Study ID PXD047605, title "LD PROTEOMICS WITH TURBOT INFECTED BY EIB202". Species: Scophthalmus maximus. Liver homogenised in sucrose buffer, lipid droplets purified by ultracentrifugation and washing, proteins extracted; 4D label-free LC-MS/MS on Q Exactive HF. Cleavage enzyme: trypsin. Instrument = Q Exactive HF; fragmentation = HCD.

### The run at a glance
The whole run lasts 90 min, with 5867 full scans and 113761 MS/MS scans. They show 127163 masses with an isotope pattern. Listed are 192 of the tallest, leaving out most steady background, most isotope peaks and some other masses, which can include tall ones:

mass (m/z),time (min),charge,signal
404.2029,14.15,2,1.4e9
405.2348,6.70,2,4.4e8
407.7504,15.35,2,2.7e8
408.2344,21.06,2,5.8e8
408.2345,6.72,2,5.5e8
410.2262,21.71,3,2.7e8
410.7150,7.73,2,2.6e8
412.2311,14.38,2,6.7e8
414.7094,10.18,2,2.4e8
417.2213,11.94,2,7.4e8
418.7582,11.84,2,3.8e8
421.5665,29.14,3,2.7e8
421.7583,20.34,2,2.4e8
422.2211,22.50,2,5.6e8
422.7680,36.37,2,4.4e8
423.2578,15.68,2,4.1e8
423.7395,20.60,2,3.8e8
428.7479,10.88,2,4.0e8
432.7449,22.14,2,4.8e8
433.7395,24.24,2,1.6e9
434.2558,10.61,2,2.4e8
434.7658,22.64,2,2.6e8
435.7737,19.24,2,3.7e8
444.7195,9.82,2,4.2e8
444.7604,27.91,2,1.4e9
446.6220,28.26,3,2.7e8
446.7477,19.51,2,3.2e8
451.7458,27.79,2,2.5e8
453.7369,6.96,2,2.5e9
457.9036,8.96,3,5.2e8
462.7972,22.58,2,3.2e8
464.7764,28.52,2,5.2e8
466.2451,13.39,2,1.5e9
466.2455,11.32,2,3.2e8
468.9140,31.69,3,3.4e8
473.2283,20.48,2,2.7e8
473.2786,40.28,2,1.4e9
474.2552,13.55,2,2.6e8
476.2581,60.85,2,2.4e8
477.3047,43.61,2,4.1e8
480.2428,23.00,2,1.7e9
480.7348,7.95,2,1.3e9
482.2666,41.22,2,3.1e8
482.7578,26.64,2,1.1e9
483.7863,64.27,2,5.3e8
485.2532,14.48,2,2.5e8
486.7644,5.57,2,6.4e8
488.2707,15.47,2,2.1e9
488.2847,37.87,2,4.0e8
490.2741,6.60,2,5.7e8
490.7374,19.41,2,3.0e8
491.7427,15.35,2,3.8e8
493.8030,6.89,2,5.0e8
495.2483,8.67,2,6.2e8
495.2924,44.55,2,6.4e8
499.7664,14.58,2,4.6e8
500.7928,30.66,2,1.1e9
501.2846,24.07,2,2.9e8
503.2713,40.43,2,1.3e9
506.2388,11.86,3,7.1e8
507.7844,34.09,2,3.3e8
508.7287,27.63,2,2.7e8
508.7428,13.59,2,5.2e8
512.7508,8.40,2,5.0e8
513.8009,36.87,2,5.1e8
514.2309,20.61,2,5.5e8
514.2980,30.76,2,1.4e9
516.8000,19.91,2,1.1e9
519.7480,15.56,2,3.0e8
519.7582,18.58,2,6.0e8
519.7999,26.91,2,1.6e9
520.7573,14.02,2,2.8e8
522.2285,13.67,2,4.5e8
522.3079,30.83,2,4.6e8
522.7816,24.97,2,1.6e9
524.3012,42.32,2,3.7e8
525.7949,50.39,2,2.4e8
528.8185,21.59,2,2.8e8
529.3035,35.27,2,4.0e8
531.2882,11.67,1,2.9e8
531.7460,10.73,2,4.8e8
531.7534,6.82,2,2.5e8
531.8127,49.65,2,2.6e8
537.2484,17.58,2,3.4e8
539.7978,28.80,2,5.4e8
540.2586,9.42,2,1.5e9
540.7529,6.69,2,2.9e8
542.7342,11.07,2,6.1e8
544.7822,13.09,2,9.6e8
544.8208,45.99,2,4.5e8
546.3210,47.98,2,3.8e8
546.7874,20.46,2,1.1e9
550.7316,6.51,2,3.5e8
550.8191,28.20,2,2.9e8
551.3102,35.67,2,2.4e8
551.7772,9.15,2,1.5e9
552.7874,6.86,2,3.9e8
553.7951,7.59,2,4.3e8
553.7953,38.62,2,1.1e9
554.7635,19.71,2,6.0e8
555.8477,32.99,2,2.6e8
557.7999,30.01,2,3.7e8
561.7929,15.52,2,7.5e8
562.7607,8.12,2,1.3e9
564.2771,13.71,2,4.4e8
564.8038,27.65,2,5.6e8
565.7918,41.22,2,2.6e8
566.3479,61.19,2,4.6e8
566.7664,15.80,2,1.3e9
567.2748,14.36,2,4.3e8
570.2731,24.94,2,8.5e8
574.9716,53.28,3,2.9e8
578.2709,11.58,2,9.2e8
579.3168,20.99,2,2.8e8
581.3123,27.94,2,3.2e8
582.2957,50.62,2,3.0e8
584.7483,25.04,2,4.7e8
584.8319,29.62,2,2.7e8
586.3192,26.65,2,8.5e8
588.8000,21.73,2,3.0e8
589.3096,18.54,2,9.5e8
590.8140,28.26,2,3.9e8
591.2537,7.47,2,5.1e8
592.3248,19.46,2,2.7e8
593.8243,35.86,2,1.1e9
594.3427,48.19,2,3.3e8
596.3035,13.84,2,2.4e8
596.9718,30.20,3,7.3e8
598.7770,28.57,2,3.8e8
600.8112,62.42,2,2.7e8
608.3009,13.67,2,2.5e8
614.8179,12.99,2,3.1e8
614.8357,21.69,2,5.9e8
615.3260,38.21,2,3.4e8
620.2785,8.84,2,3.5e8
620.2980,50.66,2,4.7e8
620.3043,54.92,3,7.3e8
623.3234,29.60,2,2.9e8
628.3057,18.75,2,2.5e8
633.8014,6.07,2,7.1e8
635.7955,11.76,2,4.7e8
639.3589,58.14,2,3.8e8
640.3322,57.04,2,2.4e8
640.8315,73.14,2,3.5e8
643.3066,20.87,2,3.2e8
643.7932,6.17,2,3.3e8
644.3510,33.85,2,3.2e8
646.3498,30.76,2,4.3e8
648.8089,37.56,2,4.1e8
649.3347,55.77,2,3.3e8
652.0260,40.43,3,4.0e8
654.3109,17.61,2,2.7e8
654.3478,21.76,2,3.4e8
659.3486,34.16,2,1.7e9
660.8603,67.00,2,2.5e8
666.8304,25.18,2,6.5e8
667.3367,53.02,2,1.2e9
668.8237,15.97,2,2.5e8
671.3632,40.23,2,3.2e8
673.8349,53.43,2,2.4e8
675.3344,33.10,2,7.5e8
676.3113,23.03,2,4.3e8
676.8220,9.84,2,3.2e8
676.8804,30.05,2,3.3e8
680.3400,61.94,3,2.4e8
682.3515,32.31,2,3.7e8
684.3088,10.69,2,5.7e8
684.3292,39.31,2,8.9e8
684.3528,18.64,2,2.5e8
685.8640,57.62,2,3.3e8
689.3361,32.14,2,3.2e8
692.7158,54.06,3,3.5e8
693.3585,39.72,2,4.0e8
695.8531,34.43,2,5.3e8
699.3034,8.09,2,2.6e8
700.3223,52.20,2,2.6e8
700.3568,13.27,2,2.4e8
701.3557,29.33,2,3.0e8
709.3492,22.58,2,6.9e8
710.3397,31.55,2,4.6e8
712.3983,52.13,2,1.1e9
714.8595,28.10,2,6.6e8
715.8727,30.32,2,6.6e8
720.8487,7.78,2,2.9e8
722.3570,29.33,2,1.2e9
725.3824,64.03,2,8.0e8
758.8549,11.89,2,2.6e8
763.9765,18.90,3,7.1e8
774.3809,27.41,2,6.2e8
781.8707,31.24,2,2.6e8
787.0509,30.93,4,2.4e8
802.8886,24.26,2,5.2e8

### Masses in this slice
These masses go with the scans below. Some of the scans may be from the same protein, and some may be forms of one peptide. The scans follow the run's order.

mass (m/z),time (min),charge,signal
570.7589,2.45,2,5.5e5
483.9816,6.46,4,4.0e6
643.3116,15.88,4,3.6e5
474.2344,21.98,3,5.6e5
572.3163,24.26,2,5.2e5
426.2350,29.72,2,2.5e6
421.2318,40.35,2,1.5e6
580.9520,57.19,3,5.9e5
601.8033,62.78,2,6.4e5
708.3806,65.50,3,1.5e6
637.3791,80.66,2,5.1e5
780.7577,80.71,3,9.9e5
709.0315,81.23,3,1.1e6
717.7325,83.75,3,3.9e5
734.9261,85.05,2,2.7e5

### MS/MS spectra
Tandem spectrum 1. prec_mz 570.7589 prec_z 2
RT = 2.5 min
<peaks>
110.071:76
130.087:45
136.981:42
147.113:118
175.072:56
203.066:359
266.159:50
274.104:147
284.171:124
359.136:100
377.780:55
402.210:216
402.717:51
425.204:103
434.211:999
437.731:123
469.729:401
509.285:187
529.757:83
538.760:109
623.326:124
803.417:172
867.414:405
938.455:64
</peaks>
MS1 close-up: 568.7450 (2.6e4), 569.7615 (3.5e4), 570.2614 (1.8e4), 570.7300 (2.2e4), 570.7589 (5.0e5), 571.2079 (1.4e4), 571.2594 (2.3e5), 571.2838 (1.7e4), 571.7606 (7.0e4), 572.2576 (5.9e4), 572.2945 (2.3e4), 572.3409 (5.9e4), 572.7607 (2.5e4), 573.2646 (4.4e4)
Assigned peaks: y1+ 147.11; y2+ 284.17; y4+ 509.29; y5+ 623.33; y7+ 867.41; y7++ 434.21; y8+ 938.46; y8++ 469.73; b2+ 203.07; b3+ 274.10; y1-NH3+ 130.09; y2-H2O+ 266.16; y7-CH4SO+ 803.42; y7-CH4SO++ 402.21; y8-CH4SO++ 437.73; a2+ 175.07; precursor-CH4SO++ 538.76; int PM[Oxidation]N 359.14; imm(H) 110.07
Match: SDAPM[Oxidation]NPQHK (99%)
From: Endothelin-converting enzyme 1 (ECE1, A0A8D3DPF5)

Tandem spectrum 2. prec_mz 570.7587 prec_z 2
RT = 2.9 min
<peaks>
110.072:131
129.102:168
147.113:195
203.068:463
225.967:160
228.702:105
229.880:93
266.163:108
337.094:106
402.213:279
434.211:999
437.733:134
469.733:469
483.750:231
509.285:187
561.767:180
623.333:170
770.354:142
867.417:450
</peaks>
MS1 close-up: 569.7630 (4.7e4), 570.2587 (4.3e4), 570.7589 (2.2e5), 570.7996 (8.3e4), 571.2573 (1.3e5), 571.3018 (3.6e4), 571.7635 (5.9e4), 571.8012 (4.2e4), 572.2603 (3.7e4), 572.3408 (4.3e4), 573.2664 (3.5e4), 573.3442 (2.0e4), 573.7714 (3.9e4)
Same precursor as scan 1 and at about the same time. Recurring here: scan 1's b2+, y1+, y4+, y5+, y7+, y7++ and y8++.
Assigned peaks: y1+ 147.11; y4+ 509.29; y5+ 623.33; y6+ 770.35; y7+ 867.42; y7++ 434.21; y8++ 469.73; b2+ 203.07; y1-H2O+ 129.10; y2-H2O+ 266.16; y7-CH4SO++ 402.21; y8-CH4SO++ 437.73; imm(H) 110.07
Match: SDAPM[Oxidation]NPQHK (99%)
From: Endothelin-converting enzyme 1 (ECE1, A0A8D3DPF5)

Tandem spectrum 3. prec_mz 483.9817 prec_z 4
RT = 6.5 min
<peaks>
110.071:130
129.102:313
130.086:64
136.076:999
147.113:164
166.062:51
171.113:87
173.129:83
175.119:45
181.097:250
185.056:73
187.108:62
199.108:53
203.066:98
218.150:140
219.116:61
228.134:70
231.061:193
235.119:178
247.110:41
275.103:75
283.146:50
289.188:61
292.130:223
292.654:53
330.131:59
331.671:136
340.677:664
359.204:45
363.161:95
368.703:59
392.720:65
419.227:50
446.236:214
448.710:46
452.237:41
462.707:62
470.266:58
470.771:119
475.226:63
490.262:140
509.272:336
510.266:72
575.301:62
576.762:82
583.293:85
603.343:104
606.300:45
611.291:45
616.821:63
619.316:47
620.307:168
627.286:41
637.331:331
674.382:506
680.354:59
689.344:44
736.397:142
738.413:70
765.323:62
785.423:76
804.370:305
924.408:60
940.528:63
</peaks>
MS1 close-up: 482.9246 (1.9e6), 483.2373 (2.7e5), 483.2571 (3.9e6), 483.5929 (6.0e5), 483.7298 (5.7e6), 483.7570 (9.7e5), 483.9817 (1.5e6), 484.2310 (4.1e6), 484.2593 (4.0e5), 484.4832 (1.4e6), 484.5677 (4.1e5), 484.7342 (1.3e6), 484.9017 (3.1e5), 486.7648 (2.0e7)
Assigned peaks: y1+ 175.12; y3+ 359.20; y4+ 446.24; y5+ 583.29; y6+ 680.35; y6++ 340.68; y8++ 448.71; y17+++ 611.29; b2+ 199.11; b9+ 924.41; b9++ 462.71; b12++ 627.29; y5-H2O++ 283.15; y6-H2O++ 331.67; b2-H2O+ 181.10; a2+ 171.11; imm(H) 110.07
Match: TPESSHEGVITDPHSPSR (99%)
From: Endothelin-converting enzyme 1 (ECE1, A0A8D3DPF5)
Likely also present: YQAIAANSK (2+, m/z 483.26): y1+ 147.11; b2+ 292.13; y4+ 419.23; y5+ 490.26; y6+ 603.34; y7+ 674.38

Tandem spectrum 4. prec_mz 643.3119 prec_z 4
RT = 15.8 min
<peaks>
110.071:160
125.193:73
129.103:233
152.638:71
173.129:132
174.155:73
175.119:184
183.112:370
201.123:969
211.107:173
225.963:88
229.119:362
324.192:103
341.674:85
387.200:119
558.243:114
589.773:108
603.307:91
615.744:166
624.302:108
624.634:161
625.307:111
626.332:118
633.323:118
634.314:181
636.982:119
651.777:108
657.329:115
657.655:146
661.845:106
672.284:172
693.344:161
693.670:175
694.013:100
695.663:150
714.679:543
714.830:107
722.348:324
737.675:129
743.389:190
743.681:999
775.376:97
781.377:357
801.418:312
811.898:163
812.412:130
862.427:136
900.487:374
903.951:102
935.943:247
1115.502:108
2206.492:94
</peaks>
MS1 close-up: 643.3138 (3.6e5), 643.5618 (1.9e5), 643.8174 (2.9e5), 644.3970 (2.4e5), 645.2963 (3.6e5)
Assigned peaks: y1+ 175.12; y3+ 387.20; y7+ 801.42; y8+ 900.49; y11++ 633.32; y12++ 661.85; y13++ 743.39; y14++ 811.90; y15++ 862.43; y16++ 935.94; y16+++ 624.30; y17+++ 657.33; y18+++ 695.66; y19+++ 714.68; y20+++ 743.68; y21+++ 781.38; b2+ 229.12; y5-NH3+ 626.33; y16-CH4SO++ 903.95; b2-H2O+ 211.11; b3-H2O+ 324.19; a2+ 201.12; imm(H) 110.07; y16+++ iso1 624.63
Match: EVLSGDVM[Oxidation]THYGEHVVSAQKPDR (99%)
From: Myb-binding protein 1A (mybbp1a, A0A8D3A6K6)

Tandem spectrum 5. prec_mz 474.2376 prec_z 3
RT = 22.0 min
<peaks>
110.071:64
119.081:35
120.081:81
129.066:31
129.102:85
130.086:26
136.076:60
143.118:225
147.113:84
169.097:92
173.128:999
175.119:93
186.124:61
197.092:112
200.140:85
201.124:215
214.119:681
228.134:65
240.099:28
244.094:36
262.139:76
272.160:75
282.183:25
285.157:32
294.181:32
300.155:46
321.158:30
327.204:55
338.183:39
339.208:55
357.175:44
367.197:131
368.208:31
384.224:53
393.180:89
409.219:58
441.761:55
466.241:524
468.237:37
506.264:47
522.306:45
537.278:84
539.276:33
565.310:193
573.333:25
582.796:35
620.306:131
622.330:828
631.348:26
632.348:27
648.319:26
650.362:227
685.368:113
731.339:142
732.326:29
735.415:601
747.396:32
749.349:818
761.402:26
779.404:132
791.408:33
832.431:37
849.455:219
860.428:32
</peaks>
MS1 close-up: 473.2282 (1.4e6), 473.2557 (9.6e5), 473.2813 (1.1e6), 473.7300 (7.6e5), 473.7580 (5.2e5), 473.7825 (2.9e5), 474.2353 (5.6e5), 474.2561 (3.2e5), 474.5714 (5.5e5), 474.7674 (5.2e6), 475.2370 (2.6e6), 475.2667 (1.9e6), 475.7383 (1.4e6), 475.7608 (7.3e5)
Assigned peaks: y1+ 175.12; y3+ 409.22; y4+ 522.31; y5+ 685.37; y9++ 539.28; y10++ 582.80; b2-NH3+ 240.10; precursor-H2O+++ 468.24; imm(H) 110.07; imm(F) 120.08; imm(Y) 136.08
Match: QQSGPTHYLSFR (90%)
From: Myb-binding protein 1A (mybbp1a, A0A8D3A6K6)
Likely also present: VNLGVGAYR (2+, m/z 474.77): b2+ 214.12; b3+ 327.20; y2+ 338.18; b4+ 384.22; y4+ 466.24; y5+ 565.31; y6+ 622.33; y7+ 735.42; y8+ 849.46

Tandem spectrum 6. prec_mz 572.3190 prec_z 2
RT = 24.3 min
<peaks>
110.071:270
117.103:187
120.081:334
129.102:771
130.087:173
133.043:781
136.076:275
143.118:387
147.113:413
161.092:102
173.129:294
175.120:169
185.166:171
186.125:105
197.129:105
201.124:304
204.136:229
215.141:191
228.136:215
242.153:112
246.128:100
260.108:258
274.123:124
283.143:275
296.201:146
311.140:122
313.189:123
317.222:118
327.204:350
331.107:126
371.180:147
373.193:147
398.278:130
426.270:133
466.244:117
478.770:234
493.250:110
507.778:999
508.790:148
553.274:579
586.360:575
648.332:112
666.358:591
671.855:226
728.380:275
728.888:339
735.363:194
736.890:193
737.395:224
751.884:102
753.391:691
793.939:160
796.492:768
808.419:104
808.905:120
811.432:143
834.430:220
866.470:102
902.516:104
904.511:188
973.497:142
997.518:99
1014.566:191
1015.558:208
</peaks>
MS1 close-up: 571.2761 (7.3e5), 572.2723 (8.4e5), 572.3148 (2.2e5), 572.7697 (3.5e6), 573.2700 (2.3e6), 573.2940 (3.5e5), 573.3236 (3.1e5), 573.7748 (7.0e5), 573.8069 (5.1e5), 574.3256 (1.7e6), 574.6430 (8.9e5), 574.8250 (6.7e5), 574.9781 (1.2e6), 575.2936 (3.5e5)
Assigned peaks: nothing assigned
Match: unassigned

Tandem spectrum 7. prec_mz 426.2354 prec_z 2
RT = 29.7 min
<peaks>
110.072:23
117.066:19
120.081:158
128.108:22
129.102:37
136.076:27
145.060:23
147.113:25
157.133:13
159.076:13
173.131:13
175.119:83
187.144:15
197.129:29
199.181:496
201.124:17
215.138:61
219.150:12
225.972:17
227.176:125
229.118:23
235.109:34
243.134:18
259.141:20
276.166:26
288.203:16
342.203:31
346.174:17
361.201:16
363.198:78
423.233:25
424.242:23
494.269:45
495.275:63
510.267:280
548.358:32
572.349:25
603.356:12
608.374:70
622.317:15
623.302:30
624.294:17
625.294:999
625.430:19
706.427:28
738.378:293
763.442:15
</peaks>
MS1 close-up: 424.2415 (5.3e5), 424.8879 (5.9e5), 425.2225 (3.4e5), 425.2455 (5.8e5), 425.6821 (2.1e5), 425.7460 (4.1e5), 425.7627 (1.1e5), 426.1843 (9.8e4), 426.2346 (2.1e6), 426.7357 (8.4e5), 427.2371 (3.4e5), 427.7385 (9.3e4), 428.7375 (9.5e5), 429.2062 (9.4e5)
Assigned peaks: y1+ 175.12; y2+ 276.17; y3+ 363.20; y4+ 510.27; y5+ 625.29; y6+ 738.38; b2+ 227.18; b3+ 342.20; y2-NH3+ 259.14; y3-NH3+ 346.17; a2+ 199.18; int LD-CO 201.12; int LD 229.12; int FS 235.11; imm(F) 120.08
Match: LLDFSTR (99%)
From: Myb-binding protein 1A (mybbp1a, A0A8D3A6K6)

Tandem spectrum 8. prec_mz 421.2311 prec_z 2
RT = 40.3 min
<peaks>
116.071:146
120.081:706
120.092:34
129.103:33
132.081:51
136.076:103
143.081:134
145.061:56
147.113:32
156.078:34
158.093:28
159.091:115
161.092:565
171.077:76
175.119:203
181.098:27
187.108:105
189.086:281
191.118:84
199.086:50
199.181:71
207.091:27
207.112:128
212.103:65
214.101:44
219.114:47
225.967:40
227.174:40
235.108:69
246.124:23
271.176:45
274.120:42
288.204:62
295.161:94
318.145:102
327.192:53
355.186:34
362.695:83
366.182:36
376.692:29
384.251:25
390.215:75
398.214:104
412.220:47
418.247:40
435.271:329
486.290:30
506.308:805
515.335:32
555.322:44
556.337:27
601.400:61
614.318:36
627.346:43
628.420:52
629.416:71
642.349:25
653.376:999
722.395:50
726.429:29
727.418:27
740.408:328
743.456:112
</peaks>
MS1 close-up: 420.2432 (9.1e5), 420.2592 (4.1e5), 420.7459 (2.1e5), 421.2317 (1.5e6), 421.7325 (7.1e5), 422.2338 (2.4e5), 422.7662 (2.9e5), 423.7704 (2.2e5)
Assigned peaks: y1+ 175.12; y2+ 288.20; y3+ 435.27; y4+ 506.31; y5+ 653.38; y5++ 327.19; y6+ 740.41; b2+ 189.09; y1-NH3+ 158.09; y2-NH3+ 271.18; y3-NH3+ 418.25; y6-H2O+ 722.40; b2-H2O+ 171.08; b3-H2O+ 318.15; a2+ 161.09; int FA-CO 191.12; int SF-CO 207.11; int FA 219.11; int SF 235.11; int FAF 366.18; imm(F) 120.08
Match: TSFAFLR (99%)
From: Protein-serine/threonine kinase (SMAX5B_018207, A0A2U9CBT0)

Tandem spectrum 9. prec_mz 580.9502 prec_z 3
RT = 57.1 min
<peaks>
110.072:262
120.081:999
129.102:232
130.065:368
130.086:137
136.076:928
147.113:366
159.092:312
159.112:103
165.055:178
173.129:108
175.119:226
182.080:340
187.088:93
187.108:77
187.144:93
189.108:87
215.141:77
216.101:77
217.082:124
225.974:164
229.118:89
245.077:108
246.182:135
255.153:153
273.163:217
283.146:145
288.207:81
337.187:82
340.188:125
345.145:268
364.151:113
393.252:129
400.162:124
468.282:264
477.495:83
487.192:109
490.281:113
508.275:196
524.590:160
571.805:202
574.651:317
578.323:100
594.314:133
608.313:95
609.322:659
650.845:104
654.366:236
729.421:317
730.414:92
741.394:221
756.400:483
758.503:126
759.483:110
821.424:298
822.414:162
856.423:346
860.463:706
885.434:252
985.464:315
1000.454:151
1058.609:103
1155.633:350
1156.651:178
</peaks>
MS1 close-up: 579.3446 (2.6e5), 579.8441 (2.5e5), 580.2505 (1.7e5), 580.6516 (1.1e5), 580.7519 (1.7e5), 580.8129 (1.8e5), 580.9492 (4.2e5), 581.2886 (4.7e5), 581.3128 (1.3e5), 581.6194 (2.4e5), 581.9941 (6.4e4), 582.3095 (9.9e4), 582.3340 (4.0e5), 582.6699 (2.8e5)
Assigned peaks: y1+ 147.11; y2+ 246.18; y3+ 393.25; y4+ 508.28; y5+ 609.32; y6+ 756.40; y7+ 885.43; y8+ 1000.45; b4+ 468.28; b5+ 654.37; b6+ 741.39; b7+ 856.42; b8+ 985.46; y1-H2O+ 129.10; y1-NH3+ 130.09; b3-H2O+ 337.19; int PEL 340.19; int FTD 364.15; imm(F) 120.08; imm(W) 159.09
Match: KPELWSDEFTDFVK (90%)
From: Serine/threonine-protein kinase 3 (stk3, A0A2U9CZP2)

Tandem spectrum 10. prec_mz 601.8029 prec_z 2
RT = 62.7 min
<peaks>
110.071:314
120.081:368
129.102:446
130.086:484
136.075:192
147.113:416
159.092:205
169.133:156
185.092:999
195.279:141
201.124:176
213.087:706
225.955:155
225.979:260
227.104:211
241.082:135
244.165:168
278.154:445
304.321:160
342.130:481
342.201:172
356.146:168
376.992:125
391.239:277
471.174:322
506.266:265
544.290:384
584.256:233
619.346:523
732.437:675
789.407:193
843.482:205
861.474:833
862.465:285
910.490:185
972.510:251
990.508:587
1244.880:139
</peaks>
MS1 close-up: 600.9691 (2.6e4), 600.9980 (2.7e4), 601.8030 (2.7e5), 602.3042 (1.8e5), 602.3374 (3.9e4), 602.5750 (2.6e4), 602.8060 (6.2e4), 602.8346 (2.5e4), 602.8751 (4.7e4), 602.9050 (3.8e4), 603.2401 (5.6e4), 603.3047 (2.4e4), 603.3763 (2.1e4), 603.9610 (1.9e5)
Assigned peaks: y1+ 147.11; y2+ 278.15; y3+ 391.24; y4+ 506.27; y5+ 619.35; y6+ 732.44; y7+ 861.47; y8+ 990.51; y9++ 544.29; b2+ 213.09; b3+ 342.13; b4+ 471.17; b5+ 584.26; y1-H2O+ 129.10; y1-NH3+ 130.09; y8-H2O+ 972.51; a2+ 185.09; int PE 227.10; int LLD 342.20; int PEE 356.15
Match: DPEELLDIMK (99%)
From: Myb-binding protein 1A (mybbp1a, A0A8D3A6K6)

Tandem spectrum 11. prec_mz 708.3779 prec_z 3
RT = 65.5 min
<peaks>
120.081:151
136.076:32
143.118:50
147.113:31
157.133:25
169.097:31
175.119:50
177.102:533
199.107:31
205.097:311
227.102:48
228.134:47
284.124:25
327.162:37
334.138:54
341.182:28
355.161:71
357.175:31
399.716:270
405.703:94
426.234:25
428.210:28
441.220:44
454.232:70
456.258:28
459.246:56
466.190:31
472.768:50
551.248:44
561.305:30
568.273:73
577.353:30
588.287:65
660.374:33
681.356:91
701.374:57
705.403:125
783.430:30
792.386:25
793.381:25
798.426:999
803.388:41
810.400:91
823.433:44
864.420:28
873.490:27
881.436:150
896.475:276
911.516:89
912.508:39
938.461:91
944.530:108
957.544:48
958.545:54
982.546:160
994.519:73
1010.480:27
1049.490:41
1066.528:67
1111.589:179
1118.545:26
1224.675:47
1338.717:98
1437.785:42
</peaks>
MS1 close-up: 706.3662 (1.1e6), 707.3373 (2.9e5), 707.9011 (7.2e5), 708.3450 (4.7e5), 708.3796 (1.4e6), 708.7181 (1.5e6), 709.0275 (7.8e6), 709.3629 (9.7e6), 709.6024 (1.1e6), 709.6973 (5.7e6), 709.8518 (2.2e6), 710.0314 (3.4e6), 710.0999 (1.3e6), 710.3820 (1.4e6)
Assigned peaks: y1+ 147.11; y4+ 561.31; y5+ 660.37; y6+ 823.43; y7+ 938.46; y8+ 1066.53; b6+ 705.40; b8+ 873.49; b9+ 944.53; b9++ 472.77; y8-NH3+ 1049.49; imm(Y) 136.08
Match: VVQHLQPAALQDYVDWLK (90%)
From: Myb-binding protein 1A (mybbp1a, A0A8D3A6K6)
Likely also present: GFEPEGAVNIEAIPLEFHR (3+, m/z 709.03): y1+ 175.12; b2+ 205.10; b3+ 334.14; y3+ 459.25; y4+ 588.29; y5+ 701.37; y6+ 798.43; y8+ 982.55; y9+ 1111.59; y10+ 1224.68; y11+ 1338.72; y12+ 1437.79

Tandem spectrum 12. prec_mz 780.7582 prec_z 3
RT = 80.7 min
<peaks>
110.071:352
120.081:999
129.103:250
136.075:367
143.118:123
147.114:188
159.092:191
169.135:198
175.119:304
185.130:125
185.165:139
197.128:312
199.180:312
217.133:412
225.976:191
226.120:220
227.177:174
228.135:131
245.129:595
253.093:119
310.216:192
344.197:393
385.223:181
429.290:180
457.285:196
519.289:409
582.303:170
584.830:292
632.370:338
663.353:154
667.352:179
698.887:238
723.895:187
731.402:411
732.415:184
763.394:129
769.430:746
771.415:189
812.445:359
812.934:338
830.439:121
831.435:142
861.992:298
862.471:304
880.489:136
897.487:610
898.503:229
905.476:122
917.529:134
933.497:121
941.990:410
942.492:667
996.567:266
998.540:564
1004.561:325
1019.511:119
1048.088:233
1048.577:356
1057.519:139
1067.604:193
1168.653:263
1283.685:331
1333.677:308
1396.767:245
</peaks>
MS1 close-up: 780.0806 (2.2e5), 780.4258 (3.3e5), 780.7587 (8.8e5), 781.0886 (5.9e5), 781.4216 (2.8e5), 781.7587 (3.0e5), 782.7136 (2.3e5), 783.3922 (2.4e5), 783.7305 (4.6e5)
Assigned peaks: y1+ 175.12; y5+ 519.29; y6+ 632.37; y7+ 769.43; y7++ 385.22; y8+ 897.49; y9+ 996.57; y10+ 1067.60; y11+ 1168.65; y11++ 584.83; y12+ 1283.69; y13+ 1396.77; y13++ 698.89; y15++ 812.45; y16++ 861.99; y17++ 941.99; y18++ 998.54; y19++ 1048.09; y20+++ 731.40; b2+ 245.13; b3+ 344.20; b4+ 457.29; b7+ 830.44; y17-NH3++ 933.50; a2+ 217.13; a4+ 429.29; int PV-CO 169.14; int PV 197.13; int LL-CO 199.18; int LL 227.18; int NL 228.14; int PVL 310.22; imm(H) 110.07; imm(F) 120.08; b7+ iso1 831.44; y17++ iso1 942.49
Match: FPVLC[Carbamidomethyl]VNLLDTAVQHITSGVR selected as M+1 (99%)
From: Myb-binding protein 1A (mybbp1a, A0A8D3A6K6)

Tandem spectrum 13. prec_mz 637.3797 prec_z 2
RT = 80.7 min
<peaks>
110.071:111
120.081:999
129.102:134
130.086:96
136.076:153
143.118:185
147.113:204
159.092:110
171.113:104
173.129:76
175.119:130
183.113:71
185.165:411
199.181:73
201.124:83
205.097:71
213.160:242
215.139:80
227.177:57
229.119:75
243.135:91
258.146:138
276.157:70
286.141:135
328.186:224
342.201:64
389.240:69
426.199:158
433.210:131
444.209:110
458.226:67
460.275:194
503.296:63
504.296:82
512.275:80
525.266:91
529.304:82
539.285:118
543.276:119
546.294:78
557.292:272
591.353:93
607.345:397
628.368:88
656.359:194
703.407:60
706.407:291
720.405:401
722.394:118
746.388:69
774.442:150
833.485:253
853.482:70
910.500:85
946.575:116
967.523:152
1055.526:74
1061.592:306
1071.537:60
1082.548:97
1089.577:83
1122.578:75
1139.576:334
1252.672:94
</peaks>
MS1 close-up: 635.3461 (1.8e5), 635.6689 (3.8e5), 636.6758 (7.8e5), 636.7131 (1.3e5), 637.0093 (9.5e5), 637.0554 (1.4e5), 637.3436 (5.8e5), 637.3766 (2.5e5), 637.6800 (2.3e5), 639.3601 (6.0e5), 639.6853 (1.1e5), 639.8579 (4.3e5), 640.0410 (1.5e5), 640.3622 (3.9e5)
Assigned peaks: y1+ 175.12; y5+ 591.35; y6+ 720.41; y7+ 833.49; y8+ 946.58; y9+ 1061.59; b2+ 213.16; b3+ 328.19; a2+ 185.17; precursor-H2O++ 628.37; int LDL 342.20; imm(F) 120.08
Match: VLDLIEVFVAR (99%)
From: Myb-binding protein 1A (mybbp1a, A0A8D3A6K6)
Likely also present: LSAGEVVIGDGGFVFALEK (3+, m/z 636.67): y1+ 147.11; b2+ 201.12; y2+ 276.16; y3+ 389.24; b5+ 458.23; y4+ 460.28; b6+ 557.29; y5+ 607.35; b7+ 656.36; y6+ 706.41; y7+ 853.48; y8+ 910.50; y9+ 967.52; y10+ 1082.55; y11+ 1139.58

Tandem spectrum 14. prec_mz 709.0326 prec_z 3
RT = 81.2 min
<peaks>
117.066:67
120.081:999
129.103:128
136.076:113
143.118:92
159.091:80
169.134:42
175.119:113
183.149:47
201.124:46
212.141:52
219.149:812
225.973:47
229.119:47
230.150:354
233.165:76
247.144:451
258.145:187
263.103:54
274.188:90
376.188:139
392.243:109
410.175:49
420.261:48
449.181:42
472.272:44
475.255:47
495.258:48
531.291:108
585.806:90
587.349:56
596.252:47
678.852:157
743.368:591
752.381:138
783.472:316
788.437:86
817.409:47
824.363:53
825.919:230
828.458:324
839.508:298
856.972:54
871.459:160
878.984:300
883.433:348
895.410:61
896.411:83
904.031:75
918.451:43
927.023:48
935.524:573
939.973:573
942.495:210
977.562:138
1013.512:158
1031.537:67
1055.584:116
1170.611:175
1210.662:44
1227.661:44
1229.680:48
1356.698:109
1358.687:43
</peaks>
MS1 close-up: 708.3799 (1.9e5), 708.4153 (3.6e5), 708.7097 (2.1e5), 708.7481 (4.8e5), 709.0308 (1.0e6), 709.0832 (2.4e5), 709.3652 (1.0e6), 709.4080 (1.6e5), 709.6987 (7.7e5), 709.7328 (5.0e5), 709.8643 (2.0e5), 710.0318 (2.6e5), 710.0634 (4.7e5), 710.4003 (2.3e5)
Assigned peaks: y1+ 175.12; y2+ 274.19; y4+ 531.29; y6+ 743.37; y7+ 871.46; y8+ 942.50; y9+ 1055.58; y10+ 1170.61; y10++ 585.81; y11+ 1356.70; y11++ 678.85; y12++ 752.38; y13++ 825.92; y14++ 883.43; y15++ 939.97; y16++ 1013.51; b2+ 247.14; b4+ 475.26; y13-NH3++ 817.41; a2+ 219.15; int LD-CO 201.12; int LD 229.12; int DF 263.10; int FLD 376.19; int FWD 449.18; int DFFW 596.25; imm(F) 120.08; imm(W) 159.09
Match: VFLDFFWDLAKPDQEVR (99%)
From: Myb-binding protein 1A (mybbp1a, A0A8D3A6K6)

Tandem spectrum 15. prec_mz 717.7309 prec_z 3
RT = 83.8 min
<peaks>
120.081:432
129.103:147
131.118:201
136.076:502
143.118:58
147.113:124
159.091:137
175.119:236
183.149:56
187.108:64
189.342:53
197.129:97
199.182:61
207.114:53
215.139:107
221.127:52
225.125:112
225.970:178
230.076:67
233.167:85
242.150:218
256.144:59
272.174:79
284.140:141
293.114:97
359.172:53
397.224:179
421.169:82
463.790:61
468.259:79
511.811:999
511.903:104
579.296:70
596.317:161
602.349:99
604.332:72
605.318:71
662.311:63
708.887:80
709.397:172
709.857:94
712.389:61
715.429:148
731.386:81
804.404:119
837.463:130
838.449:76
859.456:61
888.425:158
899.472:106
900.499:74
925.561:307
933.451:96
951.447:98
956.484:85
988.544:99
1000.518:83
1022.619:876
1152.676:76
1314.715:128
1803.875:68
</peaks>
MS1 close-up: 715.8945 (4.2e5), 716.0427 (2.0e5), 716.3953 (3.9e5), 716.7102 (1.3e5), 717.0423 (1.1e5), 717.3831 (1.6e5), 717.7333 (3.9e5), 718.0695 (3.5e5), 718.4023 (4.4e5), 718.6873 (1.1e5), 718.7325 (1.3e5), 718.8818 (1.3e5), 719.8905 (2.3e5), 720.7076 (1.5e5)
Assigned peaks: y1+ 175.12; y4+ 602.35; y5+ 715.43; y7+ 925.56; y8+ 1022.62; y8++ 511.81; y10+ 1314.72; b2+ 242.15; b6+ 709.40; b7+ 837.46; b8+ 1000.52; b2-NH3+ 225.13; int PW-CO 256.14; int PW 284.14; int YE 293.11; int PWL 397.22; int PWLA 468.26; int PWLAQ 596.32; imm(Y) 136.08; imm(W) 159.09
Match: LQPWLAQYEPPLLWLQR (98%)
From: RETREG1-3/ARL6IP-like N-terminal reticulon-homology domain-containing protein (SMAX5B_002406, A0A2U9AVR1)

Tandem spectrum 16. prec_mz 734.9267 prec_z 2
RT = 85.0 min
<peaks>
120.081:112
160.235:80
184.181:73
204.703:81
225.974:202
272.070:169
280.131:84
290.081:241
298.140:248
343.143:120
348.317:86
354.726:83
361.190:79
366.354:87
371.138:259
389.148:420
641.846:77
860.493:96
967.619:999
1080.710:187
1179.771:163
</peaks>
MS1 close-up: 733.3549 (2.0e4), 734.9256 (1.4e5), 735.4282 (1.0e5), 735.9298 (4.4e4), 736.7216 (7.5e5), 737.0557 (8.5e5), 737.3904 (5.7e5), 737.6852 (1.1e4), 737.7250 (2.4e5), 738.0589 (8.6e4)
Assigned peaks: y9+ 967.62; y10+ 1080.71; y11+ 1179.77; b2+ 290.08; b3+ 389.15; b2-H2O+ 272.07; b3-H2O+ 371.14
Match: EC[Carbamidomethyl]VLPAVVLDLLK (90%)
From: Myb-binding protein 1A (mybbp1a, A0A8D3A6K6)

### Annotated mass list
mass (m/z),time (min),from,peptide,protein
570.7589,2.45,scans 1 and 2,SDAPM[Oxidation]NPQHK,ECE1
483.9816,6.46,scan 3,TPESSHEGVITDPHSPSR,ECE1
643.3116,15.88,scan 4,EVLSGDVM[Oxidation]THYGEHVVSAQKPDR,mybbp1a
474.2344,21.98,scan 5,QQSGPTHYLSFR,mybbp1a
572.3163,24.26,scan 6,unknown,-
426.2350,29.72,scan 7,LLDFSTR,mybbp1a
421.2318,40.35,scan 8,TSFAFLR,Protein-serine/threonine kinase (A0A2U9CBT0)
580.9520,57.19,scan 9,KPELWSDEFTDFVK,stk3
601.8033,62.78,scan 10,DPEELLDIMK,mybbp1a
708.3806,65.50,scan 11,VVQHLQPAALQDYVDWLK,mybbp1a
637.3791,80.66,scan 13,VLDLIEVFVAR,mybbp1a
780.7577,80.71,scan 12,FPVLC[Carbamidomethyl]VNLLDTAVQHITSGVR selected as M+1,mybbp1a
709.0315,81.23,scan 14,VFLDFFWDLAKPDQEVR,mybbp1a
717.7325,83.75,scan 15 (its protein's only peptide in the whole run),LQPWLAQYEPPLLWLQR,RETREG1-3/ARL6IP-like N-terminal reticulon-homology domain-containing protein (A0A2U9AVR1) (rests on one peptide)
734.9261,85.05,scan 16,EC[Carbamidomethyl]VLPAVVLDLLK,mybbp1a

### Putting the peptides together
- Scans 1, 2 and 3: 2 peptides of Endothelin-converting enzyme 1 (ECE1, A0A8D3DPF5). These scans cover residues 670-687 and 708-717 of its 721 residues.
- Scans 4, 5, 7, 10, 11, 12, 13, 14 and 16: 9 peptides of Myb-binding protein 1A (mybbp1a, A0A8D3A6K6). These scans cover residues 27-43, 259-271, 294-305, 321-343, 391-408, 419-425, 621-630, 861-871 and 1032-1052 of its 1284 residues.